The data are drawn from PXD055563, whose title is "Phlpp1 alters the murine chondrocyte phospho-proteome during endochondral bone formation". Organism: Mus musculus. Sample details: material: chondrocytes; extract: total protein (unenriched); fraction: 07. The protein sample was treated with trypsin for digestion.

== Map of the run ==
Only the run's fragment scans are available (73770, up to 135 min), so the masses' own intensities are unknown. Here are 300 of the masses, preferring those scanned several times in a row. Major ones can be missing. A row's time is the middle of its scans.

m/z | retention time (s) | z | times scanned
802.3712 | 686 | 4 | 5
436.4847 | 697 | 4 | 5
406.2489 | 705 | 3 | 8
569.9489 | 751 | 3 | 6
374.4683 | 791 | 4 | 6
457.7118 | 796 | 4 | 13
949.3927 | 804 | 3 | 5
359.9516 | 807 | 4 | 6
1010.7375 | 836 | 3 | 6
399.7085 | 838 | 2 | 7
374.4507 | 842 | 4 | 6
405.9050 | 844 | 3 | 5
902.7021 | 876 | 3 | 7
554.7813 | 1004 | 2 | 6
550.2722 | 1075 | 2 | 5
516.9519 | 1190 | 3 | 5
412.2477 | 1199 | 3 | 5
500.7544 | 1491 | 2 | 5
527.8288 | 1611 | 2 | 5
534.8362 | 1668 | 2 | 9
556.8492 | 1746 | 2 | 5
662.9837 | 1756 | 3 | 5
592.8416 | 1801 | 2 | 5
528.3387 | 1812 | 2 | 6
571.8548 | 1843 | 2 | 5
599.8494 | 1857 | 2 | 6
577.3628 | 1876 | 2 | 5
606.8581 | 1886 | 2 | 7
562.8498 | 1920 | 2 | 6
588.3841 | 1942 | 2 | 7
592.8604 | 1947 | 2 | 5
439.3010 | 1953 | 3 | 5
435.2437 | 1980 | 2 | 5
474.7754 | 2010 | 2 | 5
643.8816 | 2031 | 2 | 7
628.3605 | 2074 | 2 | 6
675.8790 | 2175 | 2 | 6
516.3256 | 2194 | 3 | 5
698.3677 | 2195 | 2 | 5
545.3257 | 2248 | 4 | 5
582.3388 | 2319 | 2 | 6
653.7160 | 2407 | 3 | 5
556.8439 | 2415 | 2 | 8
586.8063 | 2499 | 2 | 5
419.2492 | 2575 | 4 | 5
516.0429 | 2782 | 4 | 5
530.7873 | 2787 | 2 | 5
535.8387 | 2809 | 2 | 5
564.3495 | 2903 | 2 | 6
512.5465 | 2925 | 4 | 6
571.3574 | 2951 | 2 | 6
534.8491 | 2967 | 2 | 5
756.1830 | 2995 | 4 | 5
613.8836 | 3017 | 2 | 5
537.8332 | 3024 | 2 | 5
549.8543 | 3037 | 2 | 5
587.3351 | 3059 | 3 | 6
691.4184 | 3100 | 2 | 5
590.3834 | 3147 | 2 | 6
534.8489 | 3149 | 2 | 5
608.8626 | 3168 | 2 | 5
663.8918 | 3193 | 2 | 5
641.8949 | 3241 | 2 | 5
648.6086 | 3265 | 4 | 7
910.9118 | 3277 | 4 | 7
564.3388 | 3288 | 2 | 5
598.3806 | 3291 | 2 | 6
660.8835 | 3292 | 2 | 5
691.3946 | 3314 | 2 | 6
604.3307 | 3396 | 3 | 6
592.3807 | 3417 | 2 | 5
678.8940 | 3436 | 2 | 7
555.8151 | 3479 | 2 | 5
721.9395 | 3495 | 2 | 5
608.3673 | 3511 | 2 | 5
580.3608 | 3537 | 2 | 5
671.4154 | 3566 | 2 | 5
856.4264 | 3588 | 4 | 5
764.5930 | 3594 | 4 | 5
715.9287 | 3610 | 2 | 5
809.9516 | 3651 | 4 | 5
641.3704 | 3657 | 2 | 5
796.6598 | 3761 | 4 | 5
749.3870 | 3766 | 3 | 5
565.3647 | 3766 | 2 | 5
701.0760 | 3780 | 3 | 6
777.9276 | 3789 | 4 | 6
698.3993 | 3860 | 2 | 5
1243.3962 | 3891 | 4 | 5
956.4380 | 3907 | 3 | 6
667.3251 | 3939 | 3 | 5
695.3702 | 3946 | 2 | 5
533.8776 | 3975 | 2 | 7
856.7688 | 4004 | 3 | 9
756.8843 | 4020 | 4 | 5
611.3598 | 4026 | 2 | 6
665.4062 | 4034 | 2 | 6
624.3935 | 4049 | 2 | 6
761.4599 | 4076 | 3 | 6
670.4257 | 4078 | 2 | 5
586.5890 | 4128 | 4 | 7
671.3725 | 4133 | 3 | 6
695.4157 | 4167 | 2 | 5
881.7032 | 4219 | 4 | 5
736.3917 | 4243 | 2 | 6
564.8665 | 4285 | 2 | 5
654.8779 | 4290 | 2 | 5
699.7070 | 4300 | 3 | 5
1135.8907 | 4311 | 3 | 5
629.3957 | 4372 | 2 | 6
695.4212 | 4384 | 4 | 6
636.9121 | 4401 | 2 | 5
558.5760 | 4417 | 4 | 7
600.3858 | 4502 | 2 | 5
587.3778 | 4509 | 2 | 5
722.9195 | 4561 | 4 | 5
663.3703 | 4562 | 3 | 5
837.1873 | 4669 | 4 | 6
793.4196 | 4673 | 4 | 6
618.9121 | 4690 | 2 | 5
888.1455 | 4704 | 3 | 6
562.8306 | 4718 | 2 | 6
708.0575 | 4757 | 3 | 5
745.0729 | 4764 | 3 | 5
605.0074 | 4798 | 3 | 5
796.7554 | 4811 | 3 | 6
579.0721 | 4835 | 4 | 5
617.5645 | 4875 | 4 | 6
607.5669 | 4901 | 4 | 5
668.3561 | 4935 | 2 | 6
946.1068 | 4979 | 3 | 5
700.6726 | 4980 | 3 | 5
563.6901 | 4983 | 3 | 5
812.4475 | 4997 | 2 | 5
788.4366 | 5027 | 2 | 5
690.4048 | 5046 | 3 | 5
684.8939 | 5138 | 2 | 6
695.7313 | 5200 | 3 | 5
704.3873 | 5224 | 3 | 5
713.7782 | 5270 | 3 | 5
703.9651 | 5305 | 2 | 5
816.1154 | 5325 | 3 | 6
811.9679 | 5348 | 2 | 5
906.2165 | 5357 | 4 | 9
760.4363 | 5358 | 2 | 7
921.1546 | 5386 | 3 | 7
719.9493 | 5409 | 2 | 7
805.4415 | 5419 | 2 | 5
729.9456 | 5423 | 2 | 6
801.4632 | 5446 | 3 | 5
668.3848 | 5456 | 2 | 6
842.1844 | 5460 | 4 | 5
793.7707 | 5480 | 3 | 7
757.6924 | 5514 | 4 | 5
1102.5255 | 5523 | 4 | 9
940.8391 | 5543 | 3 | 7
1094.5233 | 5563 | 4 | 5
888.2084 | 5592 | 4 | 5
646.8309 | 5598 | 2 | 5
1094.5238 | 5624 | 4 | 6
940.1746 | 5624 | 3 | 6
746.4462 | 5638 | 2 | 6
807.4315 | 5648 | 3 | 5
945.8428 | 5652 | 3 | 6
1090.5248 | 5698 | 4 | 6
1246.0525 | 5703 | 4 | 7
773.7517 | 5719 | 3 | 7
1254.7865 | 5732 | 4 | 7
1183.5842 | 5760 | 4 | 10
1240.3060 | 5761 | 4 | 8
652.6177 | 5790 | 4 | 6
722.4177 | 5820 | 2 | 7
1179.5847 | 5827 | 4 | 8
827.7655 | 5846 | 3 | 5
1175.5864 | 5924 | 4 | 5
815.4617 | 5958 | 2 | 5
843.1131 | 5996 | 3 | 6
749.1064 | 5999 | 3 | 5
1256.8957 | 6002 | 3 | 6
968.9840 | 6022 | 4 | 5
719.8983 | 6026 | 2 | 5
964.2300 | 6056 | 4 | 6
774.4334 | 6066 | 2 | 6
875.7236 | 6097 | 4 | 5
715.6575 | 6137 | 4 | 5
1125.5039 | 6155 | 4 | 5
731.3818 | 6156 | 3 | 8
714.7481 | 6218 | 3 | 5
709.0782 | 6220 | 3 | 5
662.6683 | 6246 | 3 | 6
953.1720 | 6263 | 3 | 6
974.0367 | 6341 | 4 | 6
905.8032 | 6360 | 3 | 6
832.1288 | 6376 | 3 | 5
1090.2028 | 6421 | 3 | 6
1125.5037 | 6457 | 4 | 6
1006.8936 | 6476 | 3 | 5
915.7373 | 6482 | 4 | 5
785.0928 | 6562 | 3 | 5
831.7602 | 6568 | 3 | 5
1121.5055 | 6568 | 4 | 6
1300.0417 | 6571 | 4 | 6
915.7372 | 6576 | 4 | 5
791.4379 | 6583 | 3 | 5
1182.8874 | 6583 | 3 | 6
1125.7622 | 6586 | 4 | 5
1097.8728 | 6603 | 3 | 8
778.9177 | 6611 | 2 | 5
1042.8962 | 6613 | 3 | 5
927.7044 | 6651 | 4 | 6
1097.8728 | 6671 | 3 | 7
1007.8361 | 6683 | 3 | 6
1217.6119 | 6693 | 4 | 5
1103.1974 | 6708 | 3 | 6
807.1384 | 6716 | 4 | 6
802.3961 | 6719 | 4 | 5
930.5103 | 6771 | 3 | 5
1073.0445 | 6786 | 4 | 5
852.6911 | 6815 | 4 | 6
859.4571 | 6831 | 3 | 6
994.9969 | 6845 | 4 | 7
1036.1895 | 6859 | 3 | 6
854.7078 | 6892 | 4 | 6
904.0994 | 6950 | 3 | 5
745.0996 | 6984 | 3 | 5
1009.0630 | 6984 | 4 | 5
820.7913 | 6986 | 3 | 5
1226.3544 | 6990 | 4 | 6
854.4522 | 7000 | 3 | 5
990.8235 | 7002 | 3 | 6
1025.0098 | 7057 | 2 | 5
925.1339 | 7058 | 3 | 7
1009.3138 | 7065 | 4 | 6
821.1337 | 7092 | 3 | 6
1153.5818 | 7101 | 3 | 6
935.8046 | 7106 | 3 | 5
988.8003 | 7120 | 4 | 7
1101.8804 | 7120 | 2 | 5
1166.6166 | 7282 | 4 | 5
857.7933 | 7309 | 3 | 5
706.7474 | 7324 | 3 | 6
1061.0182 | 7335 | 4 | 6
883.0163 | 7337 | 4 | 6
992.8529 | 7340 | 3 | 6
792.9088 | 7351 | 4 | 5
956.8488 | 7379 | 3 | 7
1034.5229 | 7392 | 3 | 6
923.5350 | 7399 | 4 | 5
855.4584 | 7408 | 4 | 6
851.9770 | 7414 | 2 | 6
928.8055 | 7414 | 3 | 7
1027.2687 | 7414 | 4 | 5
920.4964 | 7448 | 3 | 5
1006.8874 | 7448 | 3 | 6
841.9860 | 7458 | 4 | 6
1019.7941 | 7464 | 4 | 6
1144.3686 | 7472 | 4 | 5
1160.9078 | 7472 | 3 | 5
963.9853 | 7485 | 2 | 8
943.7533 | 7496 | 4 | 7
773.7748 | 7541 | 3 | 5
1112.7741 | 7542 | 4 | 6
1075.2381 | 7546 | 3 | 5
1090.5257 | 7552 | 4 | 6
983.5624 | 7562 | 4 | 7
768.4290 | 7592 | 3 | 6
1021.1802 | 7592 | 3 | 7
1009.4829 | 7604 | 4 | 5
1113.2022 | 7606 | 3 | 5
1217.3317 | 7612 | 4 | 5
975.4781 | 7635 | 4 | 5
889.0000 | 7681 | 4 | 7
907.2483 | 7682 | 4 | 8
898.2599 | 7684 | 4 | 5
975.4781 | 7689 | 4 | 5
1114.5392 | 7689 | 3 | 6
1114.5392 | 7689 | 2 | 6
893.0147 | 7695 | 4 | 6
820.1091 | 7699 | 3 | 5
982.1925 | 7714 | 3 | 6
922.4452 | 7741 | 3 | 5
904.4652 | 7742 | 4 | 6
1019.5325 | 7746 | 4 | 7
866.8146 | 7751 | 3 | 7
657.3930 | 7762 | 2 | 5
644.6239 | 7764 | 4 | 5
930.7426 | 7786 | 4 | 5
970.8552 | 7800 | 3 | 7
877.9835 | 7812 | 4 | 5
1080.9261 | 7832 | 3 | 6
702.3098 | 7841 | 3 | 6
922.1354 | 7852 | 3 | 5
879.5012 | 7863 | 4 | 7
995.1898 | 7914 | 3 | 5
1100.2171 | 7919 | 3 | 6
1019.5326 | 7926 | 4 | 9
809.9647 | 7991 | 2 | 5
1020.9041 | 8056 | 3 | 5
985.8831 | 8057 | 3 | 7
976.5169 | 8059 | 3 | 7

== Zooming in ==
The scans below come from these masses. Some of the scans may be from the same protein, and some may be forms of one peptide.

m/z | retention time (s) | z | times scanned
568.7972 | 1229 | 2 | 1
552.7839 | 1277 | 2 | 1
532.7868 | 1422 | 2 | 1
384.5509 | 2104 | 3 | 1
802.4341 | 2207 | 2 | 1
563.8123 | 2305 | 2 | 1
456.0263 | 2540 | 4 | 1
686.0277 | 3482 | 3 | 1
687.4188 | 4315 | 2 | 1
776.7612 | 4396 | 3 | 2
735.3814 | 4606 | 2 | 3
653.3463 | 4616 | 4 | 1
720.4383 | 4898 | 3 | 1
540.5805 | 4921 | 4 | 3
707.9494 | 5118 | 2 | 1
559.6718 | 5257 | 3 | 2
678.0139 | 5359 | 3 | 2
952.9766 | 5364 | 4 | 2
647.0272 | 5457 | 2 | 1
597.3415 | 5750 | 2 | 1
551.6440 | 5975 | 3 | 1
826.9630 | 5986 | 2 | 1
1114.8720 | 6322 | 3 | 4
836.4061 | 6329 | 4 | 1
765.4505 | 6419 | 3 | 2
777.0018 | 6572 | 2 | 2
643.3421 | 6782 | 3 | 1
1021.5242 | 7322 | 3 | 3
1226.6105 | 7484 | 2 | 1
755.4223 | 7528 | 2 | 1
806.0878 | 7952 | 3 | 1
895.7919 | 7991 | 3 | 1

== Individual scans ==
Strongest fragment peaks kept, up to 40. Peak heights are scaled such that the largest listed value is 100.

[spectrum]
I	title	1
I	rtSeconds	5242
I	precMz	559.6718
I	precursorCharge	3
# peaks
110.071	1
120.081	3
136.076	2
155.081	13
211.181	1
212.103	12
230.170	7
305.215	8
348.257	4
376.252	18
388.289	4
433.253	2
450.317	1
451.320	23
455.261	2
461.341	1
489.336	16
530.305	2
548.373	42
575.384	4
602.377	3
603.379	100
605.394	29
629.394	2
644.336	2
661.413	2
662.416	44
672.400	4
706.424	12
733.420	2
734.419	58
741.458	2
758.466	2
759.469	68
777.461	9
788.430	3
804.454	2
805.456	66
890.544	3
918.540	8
Annotated peaks: y1 = 451.320, y2 = 548.373, y3 = 605.394, y4 = 662.416, y5 = 759.469, b1 = 376.252, b2 = 489.336, b3 = 603.379, b4 = 734.419, b5 = 805.456, b6 = 918.540, b5-NH3 = 788.430, a1 = 348.257, a2 = 461.341, a3 = 575.384, a4 = 706.424, a5 = 777.461, a6 = 890.544, int. PG = 155.081, int. PGG = 212.103, whole tag = 305.215
Best hit: [TMTpro]-ALNMAIPGGPK[TMTpro]
How sure: 99%
Alternative assignments: -
Protein: Pre-mRNA-processing-splicing factor 8 (Prpf8, Q99PV0)

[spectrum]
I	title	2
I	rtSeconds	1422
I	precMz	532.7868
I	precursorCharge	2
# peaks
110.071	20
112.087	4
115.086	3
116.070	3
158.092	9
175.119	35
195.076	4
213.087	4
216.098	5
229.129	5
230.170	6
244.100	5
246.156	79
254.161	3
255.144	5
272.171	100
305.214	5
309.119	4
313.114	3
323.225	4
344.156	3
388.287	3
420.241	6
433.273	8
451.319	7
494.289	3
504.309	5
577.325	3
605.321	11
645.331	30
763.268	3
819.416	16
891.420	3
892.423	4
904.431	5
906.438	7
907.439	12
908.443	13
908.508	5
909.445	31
Annotated peaks: y1 = 175.119, y2 = 246.156, y6 = 645.331, b1 = 420.241, b3 = 605.321, b5 = 819.416, y1-NH3 = 158.092, y2-NH3 = 229.129, y3-NH3 = 344.156, a3 = 577.325, R-NH3 immonium = 112.087, whole tag = 305.214
Best hit: [TMTpro]-DGQVDAR
How sure: 90%
Alternative assignments: -
Protein: Protein kinase C binding protein 1 (Zmynd8, Q80Y82)

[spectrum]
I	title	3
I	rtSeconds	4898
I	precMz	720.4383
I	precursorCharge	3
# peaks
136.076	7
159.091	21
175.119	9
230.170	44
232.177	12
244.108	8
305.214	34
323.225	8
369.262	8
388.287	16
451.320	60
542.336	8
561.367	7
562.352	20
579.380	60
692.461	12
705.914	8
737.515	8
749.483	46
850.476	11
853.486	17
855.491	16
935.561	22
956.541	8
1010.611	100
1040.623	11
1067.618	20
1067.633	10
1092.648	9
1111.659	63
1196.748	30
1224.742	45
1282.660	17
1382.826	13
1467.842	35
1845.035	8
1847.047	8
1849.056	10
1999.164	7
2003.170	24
Annotated peaks: y1 = 451.320, y2 = 579.380, y3 = 692.461, y4 = 749.483, y5 = 935.561, b1 = 737.515, b1++ = 369.262, b4 = 1010.611, b5 = 1111.659, b6 = 1224.742, b7++ = 705.914, b8 = 1467.842, y2-H2O = 561.367, y2-NH3 = 562.352, a6 = 1196.748, int. WG = 244.108, W immonium = 159.091, whole tag = 305.214
Best hit: [TMTpro]-K[TMTpro]SADTLWGIQK[TMTpro]
How sure: 99%
Alternative assignments: -
Protein: L-lactate dehydrogenase A chain (Ldha, P06151)

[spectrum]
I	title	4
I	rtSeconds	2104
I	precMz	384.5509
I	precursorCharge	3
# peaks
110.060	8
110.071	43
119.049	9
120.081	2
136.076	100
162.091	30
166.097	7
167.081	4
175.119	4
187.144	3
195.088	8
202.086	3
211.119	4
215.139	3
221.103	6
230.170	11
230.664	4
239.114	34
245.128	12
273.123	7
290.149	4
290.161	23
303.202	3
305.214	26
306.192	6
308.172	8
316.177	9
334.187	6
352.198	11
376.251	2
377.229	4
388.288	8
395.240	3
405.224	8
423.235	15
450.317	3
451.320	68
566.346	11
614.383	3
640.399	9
Annotated peaks: y1 = 451.320, y2 = 566.346, b2 = 239.114, b3 = 352.198, b4 = 423.235, b2-H2O = 221.103, b3-H2O = 334.187, b4-H2O = 405.224, a2 = 211.119, a4 = 395.240, int. TL-CO = 187.144, int. TL = 215.139, H immonium = 110.071, Y immonium = 136.076, whole tag = 305.214
Best hit: HTLAYDK[TMTpro]
How sure: 99%
Alternative assignments: -
Protein: Pre-mRNA-processing-splicing factor 8 (Prpf8, Q99PV0)

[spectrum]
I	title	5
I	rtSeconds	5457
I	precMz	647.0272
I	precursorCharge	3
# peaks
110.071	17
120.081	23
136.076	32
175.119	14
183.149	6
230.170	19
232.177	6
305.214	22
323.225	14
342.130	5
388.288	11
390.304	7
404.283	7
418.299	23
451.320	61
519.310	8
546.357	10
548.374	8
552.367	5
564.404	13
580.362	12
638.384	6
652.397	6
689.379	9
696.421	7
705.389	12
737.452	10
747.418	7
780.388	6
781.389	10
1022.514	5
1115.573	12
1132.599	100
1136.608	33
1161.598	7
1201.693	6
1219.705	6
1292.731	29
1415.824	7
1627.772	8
Annotated peaks: y1 = 451.320, y2 = 564.404, b1 = 418.299, a1 = 390.304, F immonium = 120.081, Y immonium = 136.076, whole tag = 305.214
Best hit: [TMTpro]-LSEDGTYTGFIK[TMTpro]
How sure: 90%
Alternative assignments: -
Protein: Ras association domain-containing protein 5 (Rassf5, Q5EBH1)

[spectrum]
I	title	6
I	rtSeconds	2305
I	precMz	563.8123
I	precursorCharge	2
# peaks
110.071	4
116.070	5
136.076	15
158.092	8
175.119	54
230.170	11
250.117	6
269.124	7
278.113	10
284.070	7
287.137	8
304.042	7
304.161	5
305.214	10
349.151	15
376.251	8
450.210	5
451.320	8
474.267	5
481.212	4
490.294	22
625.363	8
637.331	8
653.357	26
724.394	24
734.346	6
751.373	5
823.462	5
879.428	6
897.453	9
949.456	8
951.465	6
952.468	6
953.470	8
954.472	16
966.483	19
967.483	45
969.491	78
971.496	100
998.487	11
Annotated peaks: y1 = 175.119, y2 = 304.161, y4 = 474.267, y5 = 637.331, y6 = 751.373, b1 = 376.251, b2 = 490.294, b3 = 653.357, b4 = 724.394, b5 = 823.462, y1-NH3 = 158.092, y2-NH3 = 287.137, y6-NH3 = 734.346, a3 = 625.363, int. NYA = 349.151, Y immonium = 136.076, whole tag = 305.214
Best hit: [TMTpro]-ANYAVER
How sure: 99%
Alternative assignments: -
Protein: Transducin beta-like protein 3 (Tbl3, Q8C4J7)

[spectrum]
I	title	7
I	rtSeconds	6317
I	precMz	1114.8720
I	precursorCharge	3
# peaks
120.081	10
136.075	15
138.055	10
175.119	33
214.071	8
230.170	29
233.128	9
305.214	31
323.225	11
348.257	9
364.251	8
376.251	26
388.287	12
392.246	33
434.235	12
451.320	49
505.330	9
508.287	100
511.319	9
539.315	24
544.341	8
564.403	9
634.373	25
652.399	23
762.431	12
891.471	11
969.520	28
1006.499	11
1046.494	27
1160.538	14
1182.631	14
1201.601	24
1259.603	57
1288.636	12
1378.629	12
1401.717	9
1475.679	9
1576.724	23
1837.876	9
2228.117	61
Annotated peaks: y1 = 175.119, y4 = 434.235, y11 = 1201.601, y12 = 1288.636, y13 = 1401.717, b1 = 392.246, b2 = 505.330, b3 = 634.373, b4 = 762.431, b5 = 891.471, b6 = 1006.499, b9 = 1378.629, y21-NH3++ = 1160.538, a1 = 364.251, F immonium = 120.081, whole tag = 305.214
Best hit: [TMTpro]-SLEQEDQEDITSFDLSPDDEVLVTASR
How sure: 90%
Alternative assignments: -
Protein: Transducin beta-like protein 3 (Tbl3, Q8C4J7)

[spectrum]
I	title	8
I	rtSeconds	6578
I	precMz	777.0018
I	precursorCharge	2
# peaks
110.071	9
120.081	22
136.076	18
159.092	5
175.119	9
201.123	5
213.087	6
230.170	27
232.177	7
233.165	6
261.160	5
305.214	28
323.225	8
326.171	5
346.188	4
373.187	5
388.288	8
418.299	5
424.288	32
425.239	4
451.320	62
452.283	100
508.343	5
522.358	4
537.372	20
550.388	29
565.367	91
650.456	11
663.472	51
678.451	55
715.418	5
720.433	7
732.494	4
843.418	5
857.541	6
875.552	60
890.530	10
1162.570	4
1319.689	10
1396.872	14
Annotated peaks: y1 = 451.320, y2 = 550.388, y3 = 663.472, y5 = 875.552, b1 = 452.283, b2 = 565.367, b3 = 678.451, b5 = 890.530, y5-H2O = 857.541, a1 = 424.288, a2 = 537.372, a3 = 650.456, int. PD = 213.087, int. IPD = 326.171, int. PDIV = 425.239, F immonium = 120.081, whole tag = 305.214
Best hit: [TMTpro]-FIIPDIVK[TMTpro]
How sure: 99%
Alternative assignments: -
Protein: L-lactate dehydrogenase A chain (Ldha, P06151) (or a close relative)

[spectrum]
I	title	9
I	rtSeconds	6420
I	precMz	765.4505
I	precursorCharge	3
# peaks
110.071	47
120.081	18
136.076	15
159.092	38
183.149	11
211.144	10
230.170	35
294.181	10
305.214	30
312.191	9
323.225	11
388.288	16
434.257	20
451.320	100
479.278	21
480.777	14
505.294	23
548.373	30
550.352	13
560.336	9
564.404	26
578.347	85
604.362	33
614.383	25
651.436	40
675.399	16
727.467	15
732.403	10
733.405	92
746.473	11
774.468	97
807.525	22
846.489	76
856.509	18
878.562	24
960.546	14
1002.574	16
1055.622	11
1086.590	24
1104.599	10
Annotated peaks: y1 = 451.320, y2 = 564.404, y3 = 651.436, y5 = 807.525, y6 = 878.562, b2 = 479.278, b3 = 578.347, b4 = 675.399, b5 = 774.468, b6 = 960.546, b8 = 1104.599, b3-H2O = 560.336, b8-H2O = 1086.590, a3 = 550.352, a5 = 746.473, W immonium = 159.092, whole tag = 305.214
Best hit: [TMTpro]-SSVPVWSGVNVAGVSLK[TMTpro]
How sure: 99%
Alternative assignments: -
Protein: L-lactate dehydrogenase A chain (Ldha, P06151)

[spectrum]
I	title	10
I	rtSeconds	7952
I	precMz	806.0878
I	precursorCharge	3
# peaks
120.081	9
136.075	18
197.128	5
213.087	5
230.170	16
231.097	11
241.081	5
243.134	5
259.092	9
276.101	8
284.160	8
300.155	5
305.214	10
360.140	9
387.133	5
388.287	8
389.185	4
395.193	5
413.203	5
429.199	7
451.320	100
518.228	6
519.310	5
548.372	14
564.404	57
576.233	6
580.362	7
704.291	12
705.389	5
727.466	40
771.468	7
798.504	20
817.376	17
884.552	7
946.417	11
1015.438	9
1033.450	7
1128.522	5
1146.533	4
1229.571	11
Annotated peaks: y1 = 451.320, y2 = 564.404, y3 = 727.466, y4 = 798.504, b3 = 300.155, b4 = 429.199, b5 = 576.233, b6 = 704.291, b7 = 817.376, b8 = 946.417, b9 = 1033.450, b10 = 1146.533, b9-H2O = 1015.438, b10-H2O = 1128.522, b11-H2O = 1229.571, int. TE-H2O = 213.087, int. TE = 231.097, int. EE-H2O = 241.081, int. LE = 243.134, int. EE = 259.092, int. M[Oxidation]Q = 276.101, int. TEE = 360.140, int. M[Oxidation]QI = 389.185, int. LEM[Oxidation]Q = 518.228, Y immonium = 136.075, whole tag = 305.214
Best hit: ADLEM[Oxidation]QIESLTEELAYLK[TMTpro]
How sure: 99%
Alternative assignments: -
Protein: Keratin, type I cytoskeletal 10 (KRT10, P13645, Homo sapiens) (or a close relative), a common contaminant

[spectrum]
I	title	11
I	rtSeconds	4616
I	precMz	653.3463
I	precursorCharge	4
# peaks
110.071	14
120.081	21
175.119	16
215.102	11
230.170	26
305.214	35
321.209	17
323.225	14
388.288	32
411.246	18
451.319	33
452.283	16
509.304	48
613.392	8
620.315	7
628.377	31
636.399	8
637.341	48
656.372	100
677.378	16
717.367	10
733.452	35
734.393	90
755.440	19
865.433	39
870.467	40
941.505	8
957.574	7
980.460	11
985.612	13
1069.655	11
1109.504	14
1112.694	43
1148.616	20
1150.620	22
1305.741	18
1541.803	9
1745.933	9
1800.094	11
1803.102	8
Annotated peaks: y1 = 175.119, y3 = 411.246, y5 = 637.341, y6 = 734.393, y7 = 865.433, y8 = 980.460, y9 = 1109.504, y10 = 1541.803, b1 = 452.283, b2 = 509.304, b3 = 656.372, b4 = 755.440, b5 = 870.467, b6 = 941.505, b10 = 1745.933, y5-NH3 = 620.315, y6-NH3 = 717.367, a3 = 628.377, int. VD = 215.102, int. K[TMTpro]ED = 677.378, H immonium = 110.071, F immonium = 120.081, whole tag = 305.214
Best hit: [TMTpro]-FGFVDAQK[TMTpro]EDMPPEHVR
How sure: 99%
Alternative assignments: -
Protein: Pre-mRNA-processing-splicing factor 8 (Prpf8, Q99PV0)

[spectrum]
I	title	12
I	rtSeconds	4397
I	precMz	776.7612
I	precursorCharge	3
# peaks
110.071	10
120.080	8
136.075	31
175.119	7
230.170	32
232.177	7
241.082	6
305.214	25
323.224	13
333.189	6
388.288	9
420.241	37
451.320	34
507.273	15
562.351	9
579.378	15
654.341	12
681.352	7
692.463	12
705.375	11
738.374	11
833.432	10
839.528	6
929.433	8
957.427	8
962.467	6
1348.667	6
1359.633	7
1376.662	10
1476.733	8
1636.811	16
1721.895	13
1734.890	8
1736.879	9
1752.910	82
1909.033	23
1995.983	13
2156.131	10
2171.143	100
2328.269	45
Annotated peaks: y1 = 451.320, y2 = 579.378, y3 = 692.463, y4 = 839.528, y13 = 1909.033, b1 = 420.241, b2 = 507.273, b4 = 705.375, b5 = 833.432, b6 = 962.467, b9 = 1376.662, b11 = 1636.811, y2-NH3 = 562.351, b9-NH3 = 1359.633, a9 = 1348.667, p = 2328.269, F immonium = 120.080, whole tag = 305.214
Best hit: [TMTpro]-DSPTQEREELFIQK[TMTpro]
How sure: 99%
Alternative assignments: -
Protein: Serine/threonine-protein phosphatase 2A 56 kDa regulatory subunit (Ppp2r5d, Q7TNL5)

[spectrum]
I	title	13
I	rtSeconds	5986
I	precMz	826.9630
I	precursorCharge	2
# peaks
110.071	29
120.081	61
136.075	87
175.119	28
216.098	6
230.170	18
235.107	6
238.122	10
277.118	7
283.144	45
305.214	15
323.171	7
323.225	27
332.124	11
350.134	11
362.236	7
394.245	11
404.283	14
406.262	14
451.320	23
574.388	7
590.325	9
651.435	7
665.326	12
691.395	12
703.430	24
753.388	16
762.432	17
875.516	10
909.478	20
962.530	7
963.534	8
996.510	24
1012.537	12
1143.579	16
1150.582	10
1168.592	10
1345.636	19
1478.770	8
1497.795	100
Annotated peaks: y1 = 175.119, y5 = 665.326, y8 = 962.530, b1 = 362.236, b4 = 691.395, b5 = 762.432, b6 = 875.516, Y immonium = 136.075, whole tag = 305.214, y8 iso1 = 963.534
Best hit: [TMTpro]-GSLEALLPYTER
How sure: 99%
Alternative assignments: -
Protein: Transducin beta-like protein 3 (Tbl3, Q8C4J7)

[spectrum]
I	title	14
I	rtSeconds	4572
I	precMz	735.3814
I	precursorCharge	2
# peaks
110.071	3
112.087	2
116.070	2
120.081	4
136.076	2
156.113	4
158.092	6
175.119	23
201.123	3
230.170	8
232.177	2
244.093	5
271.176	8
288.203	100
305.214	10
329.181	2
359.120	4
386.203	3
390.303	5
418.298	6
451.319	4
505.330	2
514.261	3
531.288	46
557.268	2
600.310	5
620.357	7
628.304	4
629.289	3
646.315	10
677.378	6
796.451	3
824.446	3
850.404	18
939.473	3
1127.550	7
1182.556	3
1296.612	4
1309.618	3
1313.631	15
Annotated peaks: y1 = 175.119, y2 = 288.203, y5 = 531.288, y6 = 646.315, y8 = 850.404, b1 = 418.298, b2 = 505.330, b3 = 620.357, b4 = 677.378, b5 = 824.446, b6 = 939.473, b9 = 1182.556, y1-NH3 = 158.092, y2-NH3 = 271.176, y3-NH3 = 386.203, y5-NH3 = 514.261, y6-H2O = 628.304, y6-NH3 = 629.289, a1 = 390.303, a5 = 796.451, int. N[Deamidated]GA = 244.093, int. N[Deamidated]GAD = 359.120, R-NH3 immonium = 112.087, F immonium = 120.081, whole tag = 305.214
Best hit: [TMTpro]-LSDGFN[Deamidated]GADLR
How sure: 99%
Alternative assignments: -
Protein: 26S proteasome regulatory subunit 10B (Psmc6, P62334)

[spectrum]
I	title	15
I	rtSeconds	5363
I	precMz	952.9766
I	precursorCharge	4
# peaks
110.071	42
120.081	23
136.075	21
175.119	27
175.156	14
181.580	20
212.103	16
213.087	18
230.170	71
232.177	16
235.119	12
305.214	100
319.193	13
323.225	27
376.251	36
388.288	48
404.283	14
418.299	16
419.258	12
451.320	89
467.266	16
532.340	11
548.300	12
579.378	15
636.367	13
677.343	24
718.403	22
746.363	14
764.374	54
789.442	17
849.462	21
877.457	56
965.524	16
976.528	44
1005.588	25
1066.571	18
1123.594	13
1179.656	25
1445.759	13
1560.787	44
Annotated peaks: y1 = 451.320, y2 = 579.378, b1 = 376.251, b3 = 636.367, b6 = 965.524, b7 = 1066.571, b8 = 1179.656, b10 = 1445.759, b11 = 1560.787, H immonium = 110.071, Y immonium = 136.075, whole tag = 305.214
Best hit: [TMTpro]-APYTLDTLHEDLQPPGTNC[Carbamidomethyl]ESEESIQQK[TMTpro]
How sure: 90%
Alternative assignments: -
Protein: Ribosomal biogenesis protein LAS1L (Las1l, A2BE28)

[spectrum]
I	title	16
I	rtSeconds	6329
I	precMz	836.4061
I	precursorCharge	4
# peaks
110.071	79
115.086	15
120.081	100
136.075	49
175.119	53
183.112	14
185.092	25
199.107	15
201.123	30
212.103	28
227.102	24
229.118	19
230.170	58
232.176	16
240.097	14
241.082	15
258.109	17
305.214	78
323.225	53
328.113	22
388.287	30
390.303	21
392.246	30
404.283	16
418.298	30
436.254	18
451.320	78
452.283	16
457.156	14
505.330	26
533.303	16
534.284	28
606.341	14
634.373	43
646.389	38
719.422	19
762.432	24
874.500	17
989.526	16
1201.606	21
The same neutral mass as scan 7, at another charge and at about the same time. Shared peaks include scan 7's b1, b2, b3, b4, y1 and y11.
Annotated peaks: y1 = 175.119, y5 = 533.303, y6 = 646.389, y8 = 874.500, y9 = 989.526, y11 = 1201.606, b1 = 392.246, b2 = 505.330, b3 = 634.373, b4 = 762.432, int. PDD = 328.113, int. PDDE = 457.156, F immonium = 120.081, whole tag = 305.214
Best hit: [TMTpro]-SLEQEDQEDITSFDLSPDDEVLVTASR
How sure: 90%
Alternative assignments: -
Protein: Transducin beta-like protein 3 (Tbl3, Q8C4J7)

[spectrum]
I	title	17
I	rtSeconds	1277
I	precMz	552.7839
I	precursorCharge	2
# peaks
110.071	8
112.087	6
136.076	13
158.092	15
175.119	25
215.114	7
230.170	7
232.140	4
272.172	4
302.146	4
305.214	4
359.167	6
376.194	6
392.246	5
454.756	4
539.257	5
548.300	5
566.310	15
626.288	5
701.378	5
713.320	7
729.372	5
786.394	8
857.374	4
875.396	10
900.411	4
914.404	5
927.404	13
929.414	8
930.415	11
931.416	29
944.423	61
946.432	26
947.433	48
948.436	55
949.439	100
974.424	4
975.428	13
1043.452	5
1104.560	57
Annotated peaks: y1 = 175.119, y2 = 232.140, y4 = 376.194, y5 = 539.257, y6 = 626.288, y7 = 713.320, b1 = 392.246, b3 = 566.310, b4 = 729.372, b5 = 786.394, y1-NH3 = 158.092, y2-NH3 = 215.114, y3-NH3 = 302.146, y4-NH3 = 359.167, b3-H2O = 548.300, a4 = 701.378, p = 1104.560, R-NH3 immonium = 112.087, Y immonium = 136.076, whole tag = 305.214
Best hit: [TMTpro]-SSSYGSGR
How sure: 99%
Alternative assignments: -
Protein: Heterogeneous nuclear ribonucleoprotein A1 (Hnrnpa1, P49312)

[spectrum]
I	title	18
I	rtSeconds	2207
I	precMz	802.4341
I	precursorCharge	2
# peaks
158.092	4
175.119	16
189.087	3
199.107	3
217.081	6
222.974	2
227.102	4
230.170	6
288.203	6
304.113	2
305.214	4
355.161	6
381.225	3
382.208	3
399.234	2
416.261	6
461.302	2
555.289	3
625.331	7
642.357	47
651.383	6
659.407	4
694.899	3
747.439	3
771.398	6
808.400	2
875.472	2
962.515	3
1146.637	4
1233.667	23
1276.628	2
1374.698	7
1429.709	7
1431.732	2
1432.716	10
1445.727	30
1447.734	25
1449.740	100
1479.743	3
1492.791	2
Annotated peaks: y1 = 175.119, y2 = 288.203, y3 = 416.261, y5 = 642.357, y6 = 771.398, b2 = 217.081, b3 = 304.113, b6 = 962.515, y1-NH3 = 158.092, y3-NH3 = 399.234, y5-NH3 = 625.331, a2 = 189.087, int. PEQ = 355.161, int. PK[TMTpro]E = 659.407, whole tag = 305.214
Best hit: SESPK[TMTpro]EPEQLR
How sure: 99%
Alternative assignments: -
Protein: Heterogeneous nuclear ribonucleoprotein A1 (Hnrnpa1, P49312)

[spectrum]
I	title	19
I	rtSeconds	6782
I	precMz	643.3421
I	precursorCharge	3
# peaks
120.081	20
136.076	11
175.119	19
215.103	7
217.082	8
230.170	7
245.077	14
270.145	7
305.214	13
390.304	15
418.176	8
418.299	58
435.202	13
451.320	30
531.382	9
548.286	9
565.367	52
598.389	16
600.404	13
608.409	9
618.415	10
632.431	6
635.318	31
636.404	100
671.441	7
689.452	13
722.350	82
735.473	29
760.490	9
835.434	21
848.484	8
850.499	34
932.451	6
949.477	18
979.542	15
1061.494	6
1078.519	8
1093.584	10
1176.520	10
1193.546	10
Annotated peaks: y1 = 175.119, y3 = 435.202, y4 = 548.286, y5 = 635.318, y6 = 722.350, y7 = 835.434, y8 = 949.477, y9 = 1078.519, y10 = 1193.546, b1 = 418.299, b2 = 565.367, b3 = 636.404, b4 = 735.473, b5 = 850.499, b6 = 979.542, b7 = 1093.584, y3-NH3 = 418.176, y8-NH3 = 932.451, y9-NH3 = 1061.494, y10-NH3 = 1176.520, a1 = 390.304, a3 = 608.409, int. VD = 215.103, int. DE-CO = 217.082, int. DE = 245.077, F immonium = 120.081, whole tag = 305.214
Best hit: [TMTpro]-IFAVDENLSSIMER
How sure: 99%
Alternative assignments: -
Protein: Ubiquitin carboxyl-terminal hydrolase 15 (Usp15, Q8R5H1)

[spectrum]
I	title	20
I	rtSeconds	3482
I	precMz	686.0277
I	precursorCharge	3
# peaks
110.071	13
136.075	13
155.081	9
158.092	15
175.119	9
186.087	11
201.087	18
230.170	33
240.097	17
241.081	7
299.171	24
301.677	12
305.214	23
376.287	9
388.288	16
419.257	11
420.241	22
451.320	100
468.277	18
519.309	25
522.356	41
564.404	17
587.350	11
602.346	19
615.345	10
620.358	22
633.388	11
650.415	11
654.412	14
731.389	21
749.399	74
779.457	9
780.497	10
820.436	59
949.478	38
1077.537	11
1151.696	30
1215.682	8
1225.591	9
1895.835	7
Annotated peaks: y1 = 451.320, y2 = 522.356, y3 = 650.415, y4 = 779.457, b1 = 420.241, b2 = 519.309, b3 = 620.358, b4 = 749.399, b5 = 820.436, b6 = 949.478, b7 = 1077.537, y3-NH3 = 633.388, b3-H2O = 602.346, b4-H2O = 731.389, int. EA = 201.087, whole tag = 305.214
Best hit: [TMTpro]-DVTEAEQAEEQAK[TMTpro]
How sure: 99%
Alternative assignments: -
Protein: Transducin beta-like protein 3 (Tbl3, Q8C4J7)

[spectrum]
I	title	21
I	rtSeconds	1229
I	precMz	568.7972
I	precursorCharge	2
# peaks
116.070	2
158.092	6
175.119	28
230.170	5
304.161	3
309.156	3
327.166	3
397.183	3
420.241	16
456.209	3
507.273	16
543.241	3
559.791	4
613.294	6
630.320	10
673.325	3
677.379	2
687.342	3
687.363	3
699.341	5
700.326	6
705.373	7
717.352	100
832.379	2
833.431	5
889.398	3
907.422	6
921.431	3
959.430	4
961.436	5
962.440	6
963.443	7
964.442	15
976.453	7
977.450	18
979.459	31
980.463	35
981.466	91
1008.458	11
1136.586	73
Relative to scan 12, the neutral mass is about 1191.68 Da lighter. Shared peaks include scan 12's b1, b2, b4 and b5. Moved by the same mass: that scan's y13 to 717.352 (y6 here).
Annotated peaks: y1 = 175.119, y2 = 304.161, y5 = 630.320, y6 = 717.352, b1 = 420.241, b2 = 507.273, b4 = 705.373, b5 = 833.431, y1-NH3 = 158.092, y5-NH3 = 613.294, y6-H2O = 699.341, y6-NH3 = 700.326, b4-H2O = 687.363, a4 = 677.379, p-H2O++ = 559.791, p = 1136.586, int. PTQ-H2O = 309.156, int. PTQ = 327.166, int. PTQE = 456.209
Best hit: [TMTpro]-DSPTQER
How sure: 99%
Alternative assignments: -
Protein: Serine/threonine-protein phosphatase 2A 56 kDa regulatory subunit (Ppp2r5d, Q7TNL5)

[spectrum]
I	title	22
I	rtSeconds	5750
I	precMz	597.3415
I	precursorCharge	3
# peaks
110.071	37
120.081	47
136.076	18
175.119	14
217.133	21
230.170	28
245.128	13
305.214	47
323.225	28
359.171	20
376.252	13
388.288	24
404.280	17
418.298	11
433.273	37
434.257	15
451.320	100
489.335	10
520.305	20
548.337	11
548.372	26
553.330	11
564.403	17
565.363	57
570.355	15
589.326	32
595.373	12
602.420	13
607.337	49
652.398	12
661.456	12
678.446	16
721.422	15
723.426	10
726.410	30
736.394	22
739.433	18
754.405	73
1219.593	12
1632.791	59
Annotated peaks: y1 = 451.320, y2 = 565.363, y3 = 678.446, b1 = 433.273, b2 = 520.305, b3 = 607.337, b4 = 754.405, y2-NH3 = 548.337, b3-H2O = 589.326, b4-H2O = 736.394, a4 = 726.410, int. FP-CO = 217.133, int. FP = 245.128, int. PFN = 359.171, F immonium = 120.081, whole tag = 305.214
Best hit: [TMTpro]-QSSFPFNLNK[TMTpro]
How sure: 99%
Alternative assignments: -
Protein: Serine/threonine-protein phosphatase 2A 56 kDa regulatory subunit (Ppp2r5d, Q7TNL5)

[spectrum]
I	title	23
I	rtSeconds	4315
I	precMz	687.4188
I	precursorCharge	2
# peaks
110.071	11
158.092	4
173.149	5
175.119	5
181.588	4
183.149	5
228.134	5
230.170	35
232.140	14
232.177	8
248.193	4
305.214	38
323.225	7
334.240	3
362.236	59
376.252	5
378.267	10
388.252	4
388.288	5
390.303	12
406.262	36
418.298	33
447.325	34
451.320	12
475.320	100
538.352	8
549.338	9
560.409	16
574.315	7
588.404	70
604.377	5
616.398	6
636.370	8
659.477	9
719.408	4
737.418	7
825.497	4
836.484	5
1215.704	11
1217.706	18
Annotated peaks: y1 = 451.320, y2 = 538.352, y5 = 825.497, b1 = 418.298, b2 = 549.338, b3 = 636.370, b4 = 737.418, b5 = 836.484, b4-H2O = 719.408, a1 = 390.303, whole tag = 305.214
Best hit: [TMTpro]-LMSTVSK[TMTpro]
How sure: 99%
Alternative assignments: -
Protein: RRP15-like protein (Rrp15, Q9CYX7)

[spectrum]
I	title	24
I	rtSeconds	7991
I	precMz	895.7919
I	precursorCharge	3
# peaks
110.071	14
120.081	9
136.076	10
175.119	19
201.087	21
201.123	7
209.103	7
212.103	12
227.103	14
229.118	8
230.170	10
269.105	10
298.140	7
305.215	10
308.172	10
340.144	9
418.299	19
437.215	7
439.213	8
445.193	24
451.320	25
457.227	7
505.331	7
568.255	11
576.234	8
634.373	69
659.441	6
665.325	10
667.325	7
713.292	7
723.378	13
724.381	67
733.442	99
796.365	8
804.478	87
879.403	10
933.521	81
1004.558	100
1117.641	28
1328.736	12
Annotated peaks: y4 = 445.193, y5 = 576.234, y6 = 713.292, b1 = 418.299, b2 = 505.331, b3 = 634.373, b4 = 733.442, b5 = 804.478, b6 = 933.521, b7 = 1004.558, b8 = 1117.641, y2-H2O = 201.087, b10-H2O = 1328.736, int. TV = 201.123, int. AH = 209.103, int. PE = 227.103, int. EV = 229.118, int. HM = 269.105, int. PEA = 298.140, int. VAH = 308.172, int. AHM = 340.144, int. EVAH = 437.215, int. VAHM = 439.213, int. VEVE = 457.227, H immonium = 110.071, whole tag = 305.215
Best hit: [TMTpro]-LSEVAEAIQTVEVEVAHMPEAE
How sure: 99%
Alternative assignments: -
Protein: Zinc finger and BTB domain-containing protein 11 (Zbtb11, G5E8B9)

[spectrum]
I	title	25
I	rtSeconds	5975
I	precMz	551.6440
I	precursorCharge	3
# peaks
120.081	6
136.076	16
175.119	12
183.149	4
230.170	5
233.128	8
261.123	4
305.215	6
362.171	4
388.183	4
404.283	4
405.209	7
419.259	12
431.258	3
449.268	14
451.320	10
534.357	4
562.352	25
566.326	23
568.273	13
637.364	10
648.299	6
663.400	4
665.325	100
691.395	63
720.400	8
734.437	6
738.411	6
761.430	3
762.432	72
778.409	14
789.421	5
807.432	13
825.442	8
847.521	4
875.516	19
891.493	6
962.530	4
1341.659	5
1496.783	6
Same neutral mass as scan 13, in a different charge state and at about the same time. Shared peaks include that scan's b4, b5, b6, y1, y5 and y8.
Annotated peaks: y1 = 175.119, y3 = 405.209, y4 = 568.273, y5 = 665.325, y6 = 778.409, y7 = 891.493, y8 = 962.530, b2 = 449.268, b3 = 562.352, b4 = 691.395, b5 = 762.432, b6 = 875.516, y3-NH3 = 388.183, y5-NH3 = 648.299, b2-H2O = 431.258, a3 = 534.357, a4 = 663.400, a5 = 734.437, a6 = 847.521, int. PY-CO = 233.128, int. PY = 261.123, int. PYT = 362.171, Y immonium = 136.076, whole tag = 305.215
Best hit: [TMTpro]-GSLEALLPYTER
How sure: 99%
Alternative assignments: -
Protein: Transducin beta-like protein 3 (Tbl3, Q8C4J7)

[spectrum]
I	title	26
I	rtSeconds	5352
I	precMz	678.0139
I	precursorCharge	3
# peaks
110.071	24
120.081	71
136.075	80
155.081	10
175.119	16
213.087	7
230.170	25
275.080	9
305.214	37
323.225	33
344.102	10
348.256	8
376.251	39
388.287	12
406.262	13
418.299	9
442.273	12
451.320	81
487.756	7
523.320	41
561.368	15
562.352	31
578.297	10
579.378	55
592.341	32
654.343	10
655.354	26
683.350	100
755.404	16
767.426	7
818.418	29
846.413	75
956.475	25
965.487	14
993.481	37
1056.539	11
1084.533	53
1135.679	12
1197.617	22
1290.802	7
Annotated peaks: y1 = 451.320, y2 = 579.378, b1 = 376.251, b2 = 523.320, b3 = 683.350, b4 = 846.413, b5 = 993.481, y2-H2O = 561.368, y2-NH3 = 562.352, a1 = 348.256, a3 = 655.354, a4 = 818.418, a5 = 965.487, int. C[Carbamidomethyl]N = 275.080, F immonium = 120.081, Y immonium = 136.075, whole tag = 305.214
Best hit: [TMTpro]-AFC[Carbamidomethyl]YFC[Carbamidomethyl]NSVQK[TMTpro]
How sure: 99%
Alternative assignments: -
Protein: Zinc finger protein 330 (Znf330, Q922H9)

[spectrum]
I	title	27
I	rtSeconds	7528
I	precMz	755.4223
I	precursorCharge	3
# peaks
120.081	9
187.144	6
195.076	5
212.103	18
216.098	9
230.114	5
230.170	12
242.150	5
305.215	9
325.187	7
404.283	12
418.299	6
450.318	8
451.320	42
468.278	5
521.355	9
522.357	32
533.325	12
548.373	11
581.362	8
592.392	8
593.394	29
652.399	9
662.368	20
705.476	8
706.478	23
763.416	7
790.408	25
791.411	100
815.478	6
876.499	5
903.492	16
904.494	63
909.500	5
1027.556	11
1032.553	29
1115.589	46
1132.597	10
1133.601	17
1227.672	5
Annotated peaks: y6 = 815.478, y8 = 1027.556, b1 = 468.278, b2 = 581.362, b3 = 652.399, b5 = 909.500, whole tag = 305.215
Best hit: [TMTpro]-YLAQEVNIPDWIVELR at M+2
How sure: 80%
Alternative assignments: -
Protein: Ribosomal biogenesis protein LAS1L (Las1l, A2BE28), if the peptide is right

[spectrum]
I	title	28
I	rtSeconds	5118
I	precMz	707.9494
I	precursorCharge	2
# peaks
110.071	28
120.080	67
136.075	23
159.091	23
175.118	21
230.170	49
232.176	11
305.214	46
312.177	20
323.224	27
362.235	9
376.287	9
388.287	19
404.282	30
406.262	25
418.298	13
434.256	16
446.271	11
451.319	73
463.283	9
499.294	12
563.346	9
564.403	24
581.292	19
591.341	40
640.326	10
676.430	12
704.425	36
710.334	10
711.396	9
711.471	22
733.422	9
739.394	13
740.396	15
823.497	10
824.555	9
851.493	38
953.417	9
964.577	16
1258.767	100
Annotated peaks: y1 = 451.319, y2 = 564.403, y3 = 711.471, y4 = 824.555, b1 = 406.262, b2 = 463.283, b3 = 591.341, b4 = 704.425, b5 = 851.493, b6 = 964.577, a3 = 563.346, a4 = 676.430, a5 = 823.497, F immonium = 120.080, whole tag = 305.214
Best hit: [TMTpro]-TGQLFLK[TMTpro]
How sure: 99%
Alternative assignments: -
Protein: Pre-mRNA-processing-splicing factor 8 (Prpf8, Q99PV0)

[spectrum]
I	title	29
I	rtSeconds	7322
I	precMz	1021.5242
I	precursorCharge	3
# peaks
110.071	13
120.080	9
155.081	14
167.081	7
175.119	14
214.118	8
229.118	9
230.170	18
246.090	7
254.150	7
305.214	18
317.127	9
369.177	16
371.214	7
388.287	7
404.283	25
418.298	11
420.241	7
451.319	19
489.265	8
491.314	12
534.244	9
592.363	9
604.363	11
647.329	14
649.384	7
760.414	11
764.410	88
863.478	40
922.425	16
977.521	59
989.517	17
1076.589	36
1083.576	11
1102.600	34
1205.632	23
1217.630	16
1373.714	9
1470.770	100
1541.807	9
Annotated peaks: y1 = 175.119, y4 = 534.244, y5 = 647.329, y6 = 760.414, y8 = 989.517, y9 = 1102.600, y10 = 1217.630, y12 = 1373.714, y13 = 1470.770, y14 = 1541.807, b1 = 404.283, b2 = 491.314, b3 = 592.363, b4 = 649.384, b5 = 764.410, b6 = 863.478, b7 = 977.521, b8 = 1076.589, b9 = 1205.632, int. PG = 155.081, int. VN = 214.118, int. VE = 229.118, int. MN = 246.090, int. PGV = 254.150, int. MNA = 317.127, int. PGVD = 369.177, whole tag = 305.214
Best hit: [TMTpro]-VSTGDVNVEMNAAPGVDLTQLLNNMR
How sure: 99%
Alternative assignments: -
Protein: Keratin, type I cytoskeletal 10 (KRT10, P13645, Homo sapiens) (or a close relative), a common contaminant

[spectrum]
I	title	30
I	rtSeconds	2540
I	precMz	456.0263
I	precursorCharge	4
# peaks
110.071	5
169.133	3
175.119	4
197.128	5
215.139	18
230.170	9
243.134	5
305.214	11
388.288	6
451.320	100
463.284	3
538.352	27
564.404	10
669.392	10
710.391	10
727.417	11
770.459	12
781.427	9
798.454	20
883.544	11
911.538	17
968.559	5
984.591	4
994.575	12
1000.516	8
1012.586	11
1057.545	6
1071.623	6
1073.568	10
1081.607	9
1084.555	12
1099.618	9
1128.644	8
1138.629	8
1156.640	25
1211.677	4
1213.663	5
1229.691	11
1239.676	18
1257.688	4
Annotated peaks: y1 = 451.320, y2 = 564.404, b3 = 727.417, b4 = 798.454, b5 = 911.538, b6 = 1012.586, b7 = 1099.618, b8 = 1156.640, b9 = 1257.688, b3-NH3 = 710.391, b4-NH3 = 781.427, b6-H2O = 994.575, b7-H2O = 1081.607, b8-H2O = 1138.629, b9-H2O = 1239.676, a4 = 770.459, a5 = 883.544, a6 = 984.591, a7 = 1071.623, a8 = 1128.644, a9 = 1229.691, int. LT-H2O = 197.128, int. LT = 215.139, H immonium = 110.071, whole tag = 305.214
Best hit: [TMTpro]-REHALTSGTIK[TMTpro]
How sure: 99%
Alternative assignments: -
Protein: Elongin-C (Eloc, P83940)

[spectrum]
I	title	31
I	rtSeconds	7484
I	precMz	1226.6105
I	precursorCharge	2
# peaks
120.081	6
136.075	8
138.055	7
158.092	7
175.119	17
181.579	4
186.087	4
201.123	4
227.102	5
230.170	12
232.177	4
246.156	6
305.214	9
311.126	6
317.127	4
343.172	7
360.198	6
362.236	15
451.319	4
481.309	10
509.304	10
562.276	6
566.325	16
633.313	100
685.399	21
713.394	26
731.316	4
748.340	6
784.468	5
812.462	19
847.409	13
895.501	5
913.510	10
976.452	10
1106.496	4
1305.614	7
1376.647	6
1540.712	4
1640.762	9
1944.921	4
Annotated peaks: y1 = 175.119, y2 = 246.156, y3 = 360.198, y5 = 562.276, y6 = 633.313, y7 = 748.340, y8 = 847.409, y9 = 976.452, y12 = 1305.614, y13 = 1376.647, y15 = 1640.762, b1 = 362.236, b2 = 509.304, b3 = 566.325, b4 = 713.394, b5 = 812.462, b6 = 913.510, y1-NH3 = 158.092, y3-NH3 = 343.172, y7-NH3 = 731.316, b6-H2O = 895.501, a2 = 481.309, a4 = 685.399, a5 = 784.468, int. NA = 186.087, int. VT = 201.123, int. AMN = 317.127, F immonium = 120.081, Y immonium = 136.075, whole tag = 305.214
Best hit: [TMTpro]-GFGFVTYATVEEVDAAMNAR
How sure: 99%
Alternative assignments: -
Protein: Heterogeneous nuclear ribonucleoprotein A1 (Hnrnpa1, P49312)

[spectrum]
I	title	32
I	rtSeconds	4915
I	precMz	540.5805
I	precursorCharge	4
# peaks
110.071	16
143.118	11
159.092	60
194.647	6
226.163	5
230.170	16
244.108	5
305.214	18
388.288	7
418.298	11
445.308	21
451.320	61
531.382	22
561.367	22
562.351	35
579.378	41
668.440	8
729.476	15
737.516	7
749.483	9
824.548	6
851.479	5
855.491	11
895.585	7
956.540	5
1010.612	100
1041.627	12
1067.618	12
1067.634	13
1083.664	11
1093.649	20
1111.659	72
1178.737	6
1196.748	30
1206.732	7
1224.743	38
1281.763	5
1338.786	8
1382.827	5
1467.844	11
Same neutral mass as scan 3, in a different charge state and at about the same time. Recurring here: that scan's b1, b4, b5, b6, b8, y1, y2 and y4.
Annotated peaks: y1 = 451.320, y1++ = 226.163, y2 = 579.378, y4 = 749.483, b1 = 737.516, b2 = 824.548, b3 = 895.585, b4 = 1010.612, b5 = 1111.659, b6 = 1224.743, b8 = 1467.844, y2-H2O = 561.367, y2-NH3 = 562.351, b5-H2O = 1093.649, b6-H2O = 1206.732, a5 = 1083.664, a6 = 1196.748, int. WG = 244.108, W immonium = 159.092, whole tag = 305.214
Best hit: [TMTpro]-K[TMTpro]SADTLWGIQK[TMTpro]
How sure: 99%
Alternative assignments: -
Protein: L-lactate dehydrogenase A chain (Ldha, P06151)

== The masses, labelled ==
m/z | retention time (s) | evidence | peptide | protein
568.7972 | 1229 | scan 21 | [TMTpro]-DSPTQER | Ppp2r5d
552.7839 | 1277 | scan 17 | [TMTpro]-SSSYGSGR | Hnrnpa1
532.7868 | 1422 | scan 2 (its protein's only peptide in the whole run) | [TMTpro]-DGQVDAR | Zmynd8 (rests on one peptide)
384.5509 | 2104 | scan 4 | HTLAYDK[TMTpro] | Prpf8
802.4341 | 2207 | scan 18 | SESPK[TMTpro]EPEQLR | Hnrnpa1
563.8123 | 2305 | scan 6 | [TMTpro]-ANYAVER | Tbl3
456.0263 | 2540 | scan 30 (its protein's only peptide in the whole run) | [TMTpro]-REHALTSGTIK[TMTpro] | Eloc (rests on one peptide)
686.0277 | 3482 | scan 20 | [TMTpro]-DVTEAEQAEEQAK[TMTpro] | Tbl3
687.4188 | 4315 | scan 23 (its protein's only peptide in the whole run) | [TMTpro]-LMSTVSK[TMTpro] | Rrp15 (rests on one peptide)
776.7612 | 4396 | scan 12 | [TMTpro]-DSPTQEREELFIQK[TMTpro] | Ppp2r5d
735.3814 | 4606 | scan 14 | [TMTpro]-LSDGFN[Deamidated]GADLR | Psmc6
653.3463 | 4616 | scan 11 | [TMTpro]-FGFVDAQK[TMTpro]EDMPPEHVR | Prpf8
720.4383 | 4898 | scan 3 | [TMTpro]-K[TMTpro]SADTLWGIQK[TMTpro] | Ldha
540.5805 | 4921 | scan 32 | [TMTpro]-K[TMTpro]SADTLWGIQK[TMTpro] | Ldha
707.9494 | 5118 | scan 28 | [TMTpro]-TGQLFLK[TMTpro] | Prpf8
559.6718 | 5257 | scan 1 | [TMTpro]-ALNMAIPGGPK[TMTpro] | Prpf8
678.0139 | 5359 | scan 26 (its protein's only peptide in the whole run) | [TMTpro]-AFC[Carbamidomethyl]YFC[Carbamidomethyl]NSVQK[TMTpro] | Znf330 (rests on one peptide)
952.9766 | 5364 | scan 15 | [TMTpro]-APYTLDTLHEDLQPPGTNC[Carbamidomethyl]ESEESIQQK[TMTpro] | Las1l
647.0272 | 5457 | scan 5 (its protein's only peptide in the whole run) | [TMTpro]-LSEDGTYTGFIK[TMTpro] | Rassf5 (rests on one peptide)
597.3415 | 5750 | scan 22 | [TMTpro]-QSSFPFNLNK[TMTpro] | Ppp2r5d
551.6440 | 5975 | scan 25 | [TMTpro]-GSLEALLPYTER | Tbl3
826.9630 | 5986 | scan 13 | [TMTpro]-GSLEALLPYTER | Tbl3
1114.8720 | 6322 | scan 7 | [TMTpro]-SLEQEDQEDITSFDLSPDDEVLVTASR | Tbl3
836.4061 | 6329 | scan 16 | [TMTpro]-SLEQEDQEDITSFDLSPDDEVLVTASR | Tbl3
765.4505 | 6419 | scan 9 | [TMTpro]-SSVPVWSGVNVAGVSLK[TMTpro] | Ldha
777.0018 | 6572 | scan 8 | [TMTpro]-FIIPDIVK[TMTpro] | Ldha (or a close relative)
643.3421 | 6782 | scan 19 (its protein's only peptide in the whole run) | [TMTpro]-IFAVDENLSSIMER | Usp15 (rests on one peptide)
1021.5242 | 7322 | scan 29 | [TMTpro]-VSTGDVNVEMNAAPGVDLTQLLNNMR | KRT10 of Homo sapiens (or a close relative), a contaminant
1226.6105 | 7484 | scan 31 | [TMTpro]-GFGFVTYATVEEVDAAMNAR | Hnrnpa1
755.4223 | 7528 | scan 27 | [TMTpro]-YLAQEVNIPDWIVELR at M+2 (uncertain) | Las1l, if the peptide is right
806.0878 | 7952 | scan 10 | ADLEM[Oxidation]QIESLTEELAYLK[TMTpro] | KRT10 of Homo sapiens (or a close relative), a contaminant
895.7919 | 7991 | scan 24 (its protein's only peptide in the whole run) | [TMTpro]-LSEVAEAIQTVEVEVAHMPEAE | Zbtb11 (rests on one peptide)

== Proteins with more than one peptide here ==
- Scans 1, 4, 11 and 28: 4 peptides of Pre-mRNA-processing-splicing factor 8 (Prpf8, Q99PV0). These scans cover residues 51-67, 268-278, 1428-1434 and 1814-1820 of its 2335 residues.
- Scans 3, 8, 9 and 32: 3 peptides of L-lactate dehydrogenase A chain (Ldha, P06151). These scans cover residues 119-126, 196-212 and 318-328 of its 332 residues. 1 of the peptides could also come from a close relative.
- Scans 6, 7, 13, 16, 20 and 25: 4 peptides of Transducin beta-like protein 3 (Tbl3, Q8C4J7). These scans cover residues 13-19, 60-86, 634-646 and 755-766 of its 801 residues.
- Scans 10 and 29: 2 peptides of Keratin, type I cytoskeletal 10 (KRT10, P13645, Homo sapiens), a common contaminant. These scans cover residues 267-284 and 297-322 of its 584 residues.
- Scans 12, 21 and 22: 3 peptides of Serine/threonine-protein phosphatase 2A 56 kDa regulatory subunit (Ppp2r5d, Q7TNL5). These scans cover residues 80-89 and 101-114 of its 595 residues.
- Scans 17, 18 and 31: 3 peptides of Heterogeneous nuclear ribonucleoprotein A1 (Hnrnpa1, P49312). These scans cover residues 4-14, 56-75 and 311-318 of its 320 residues.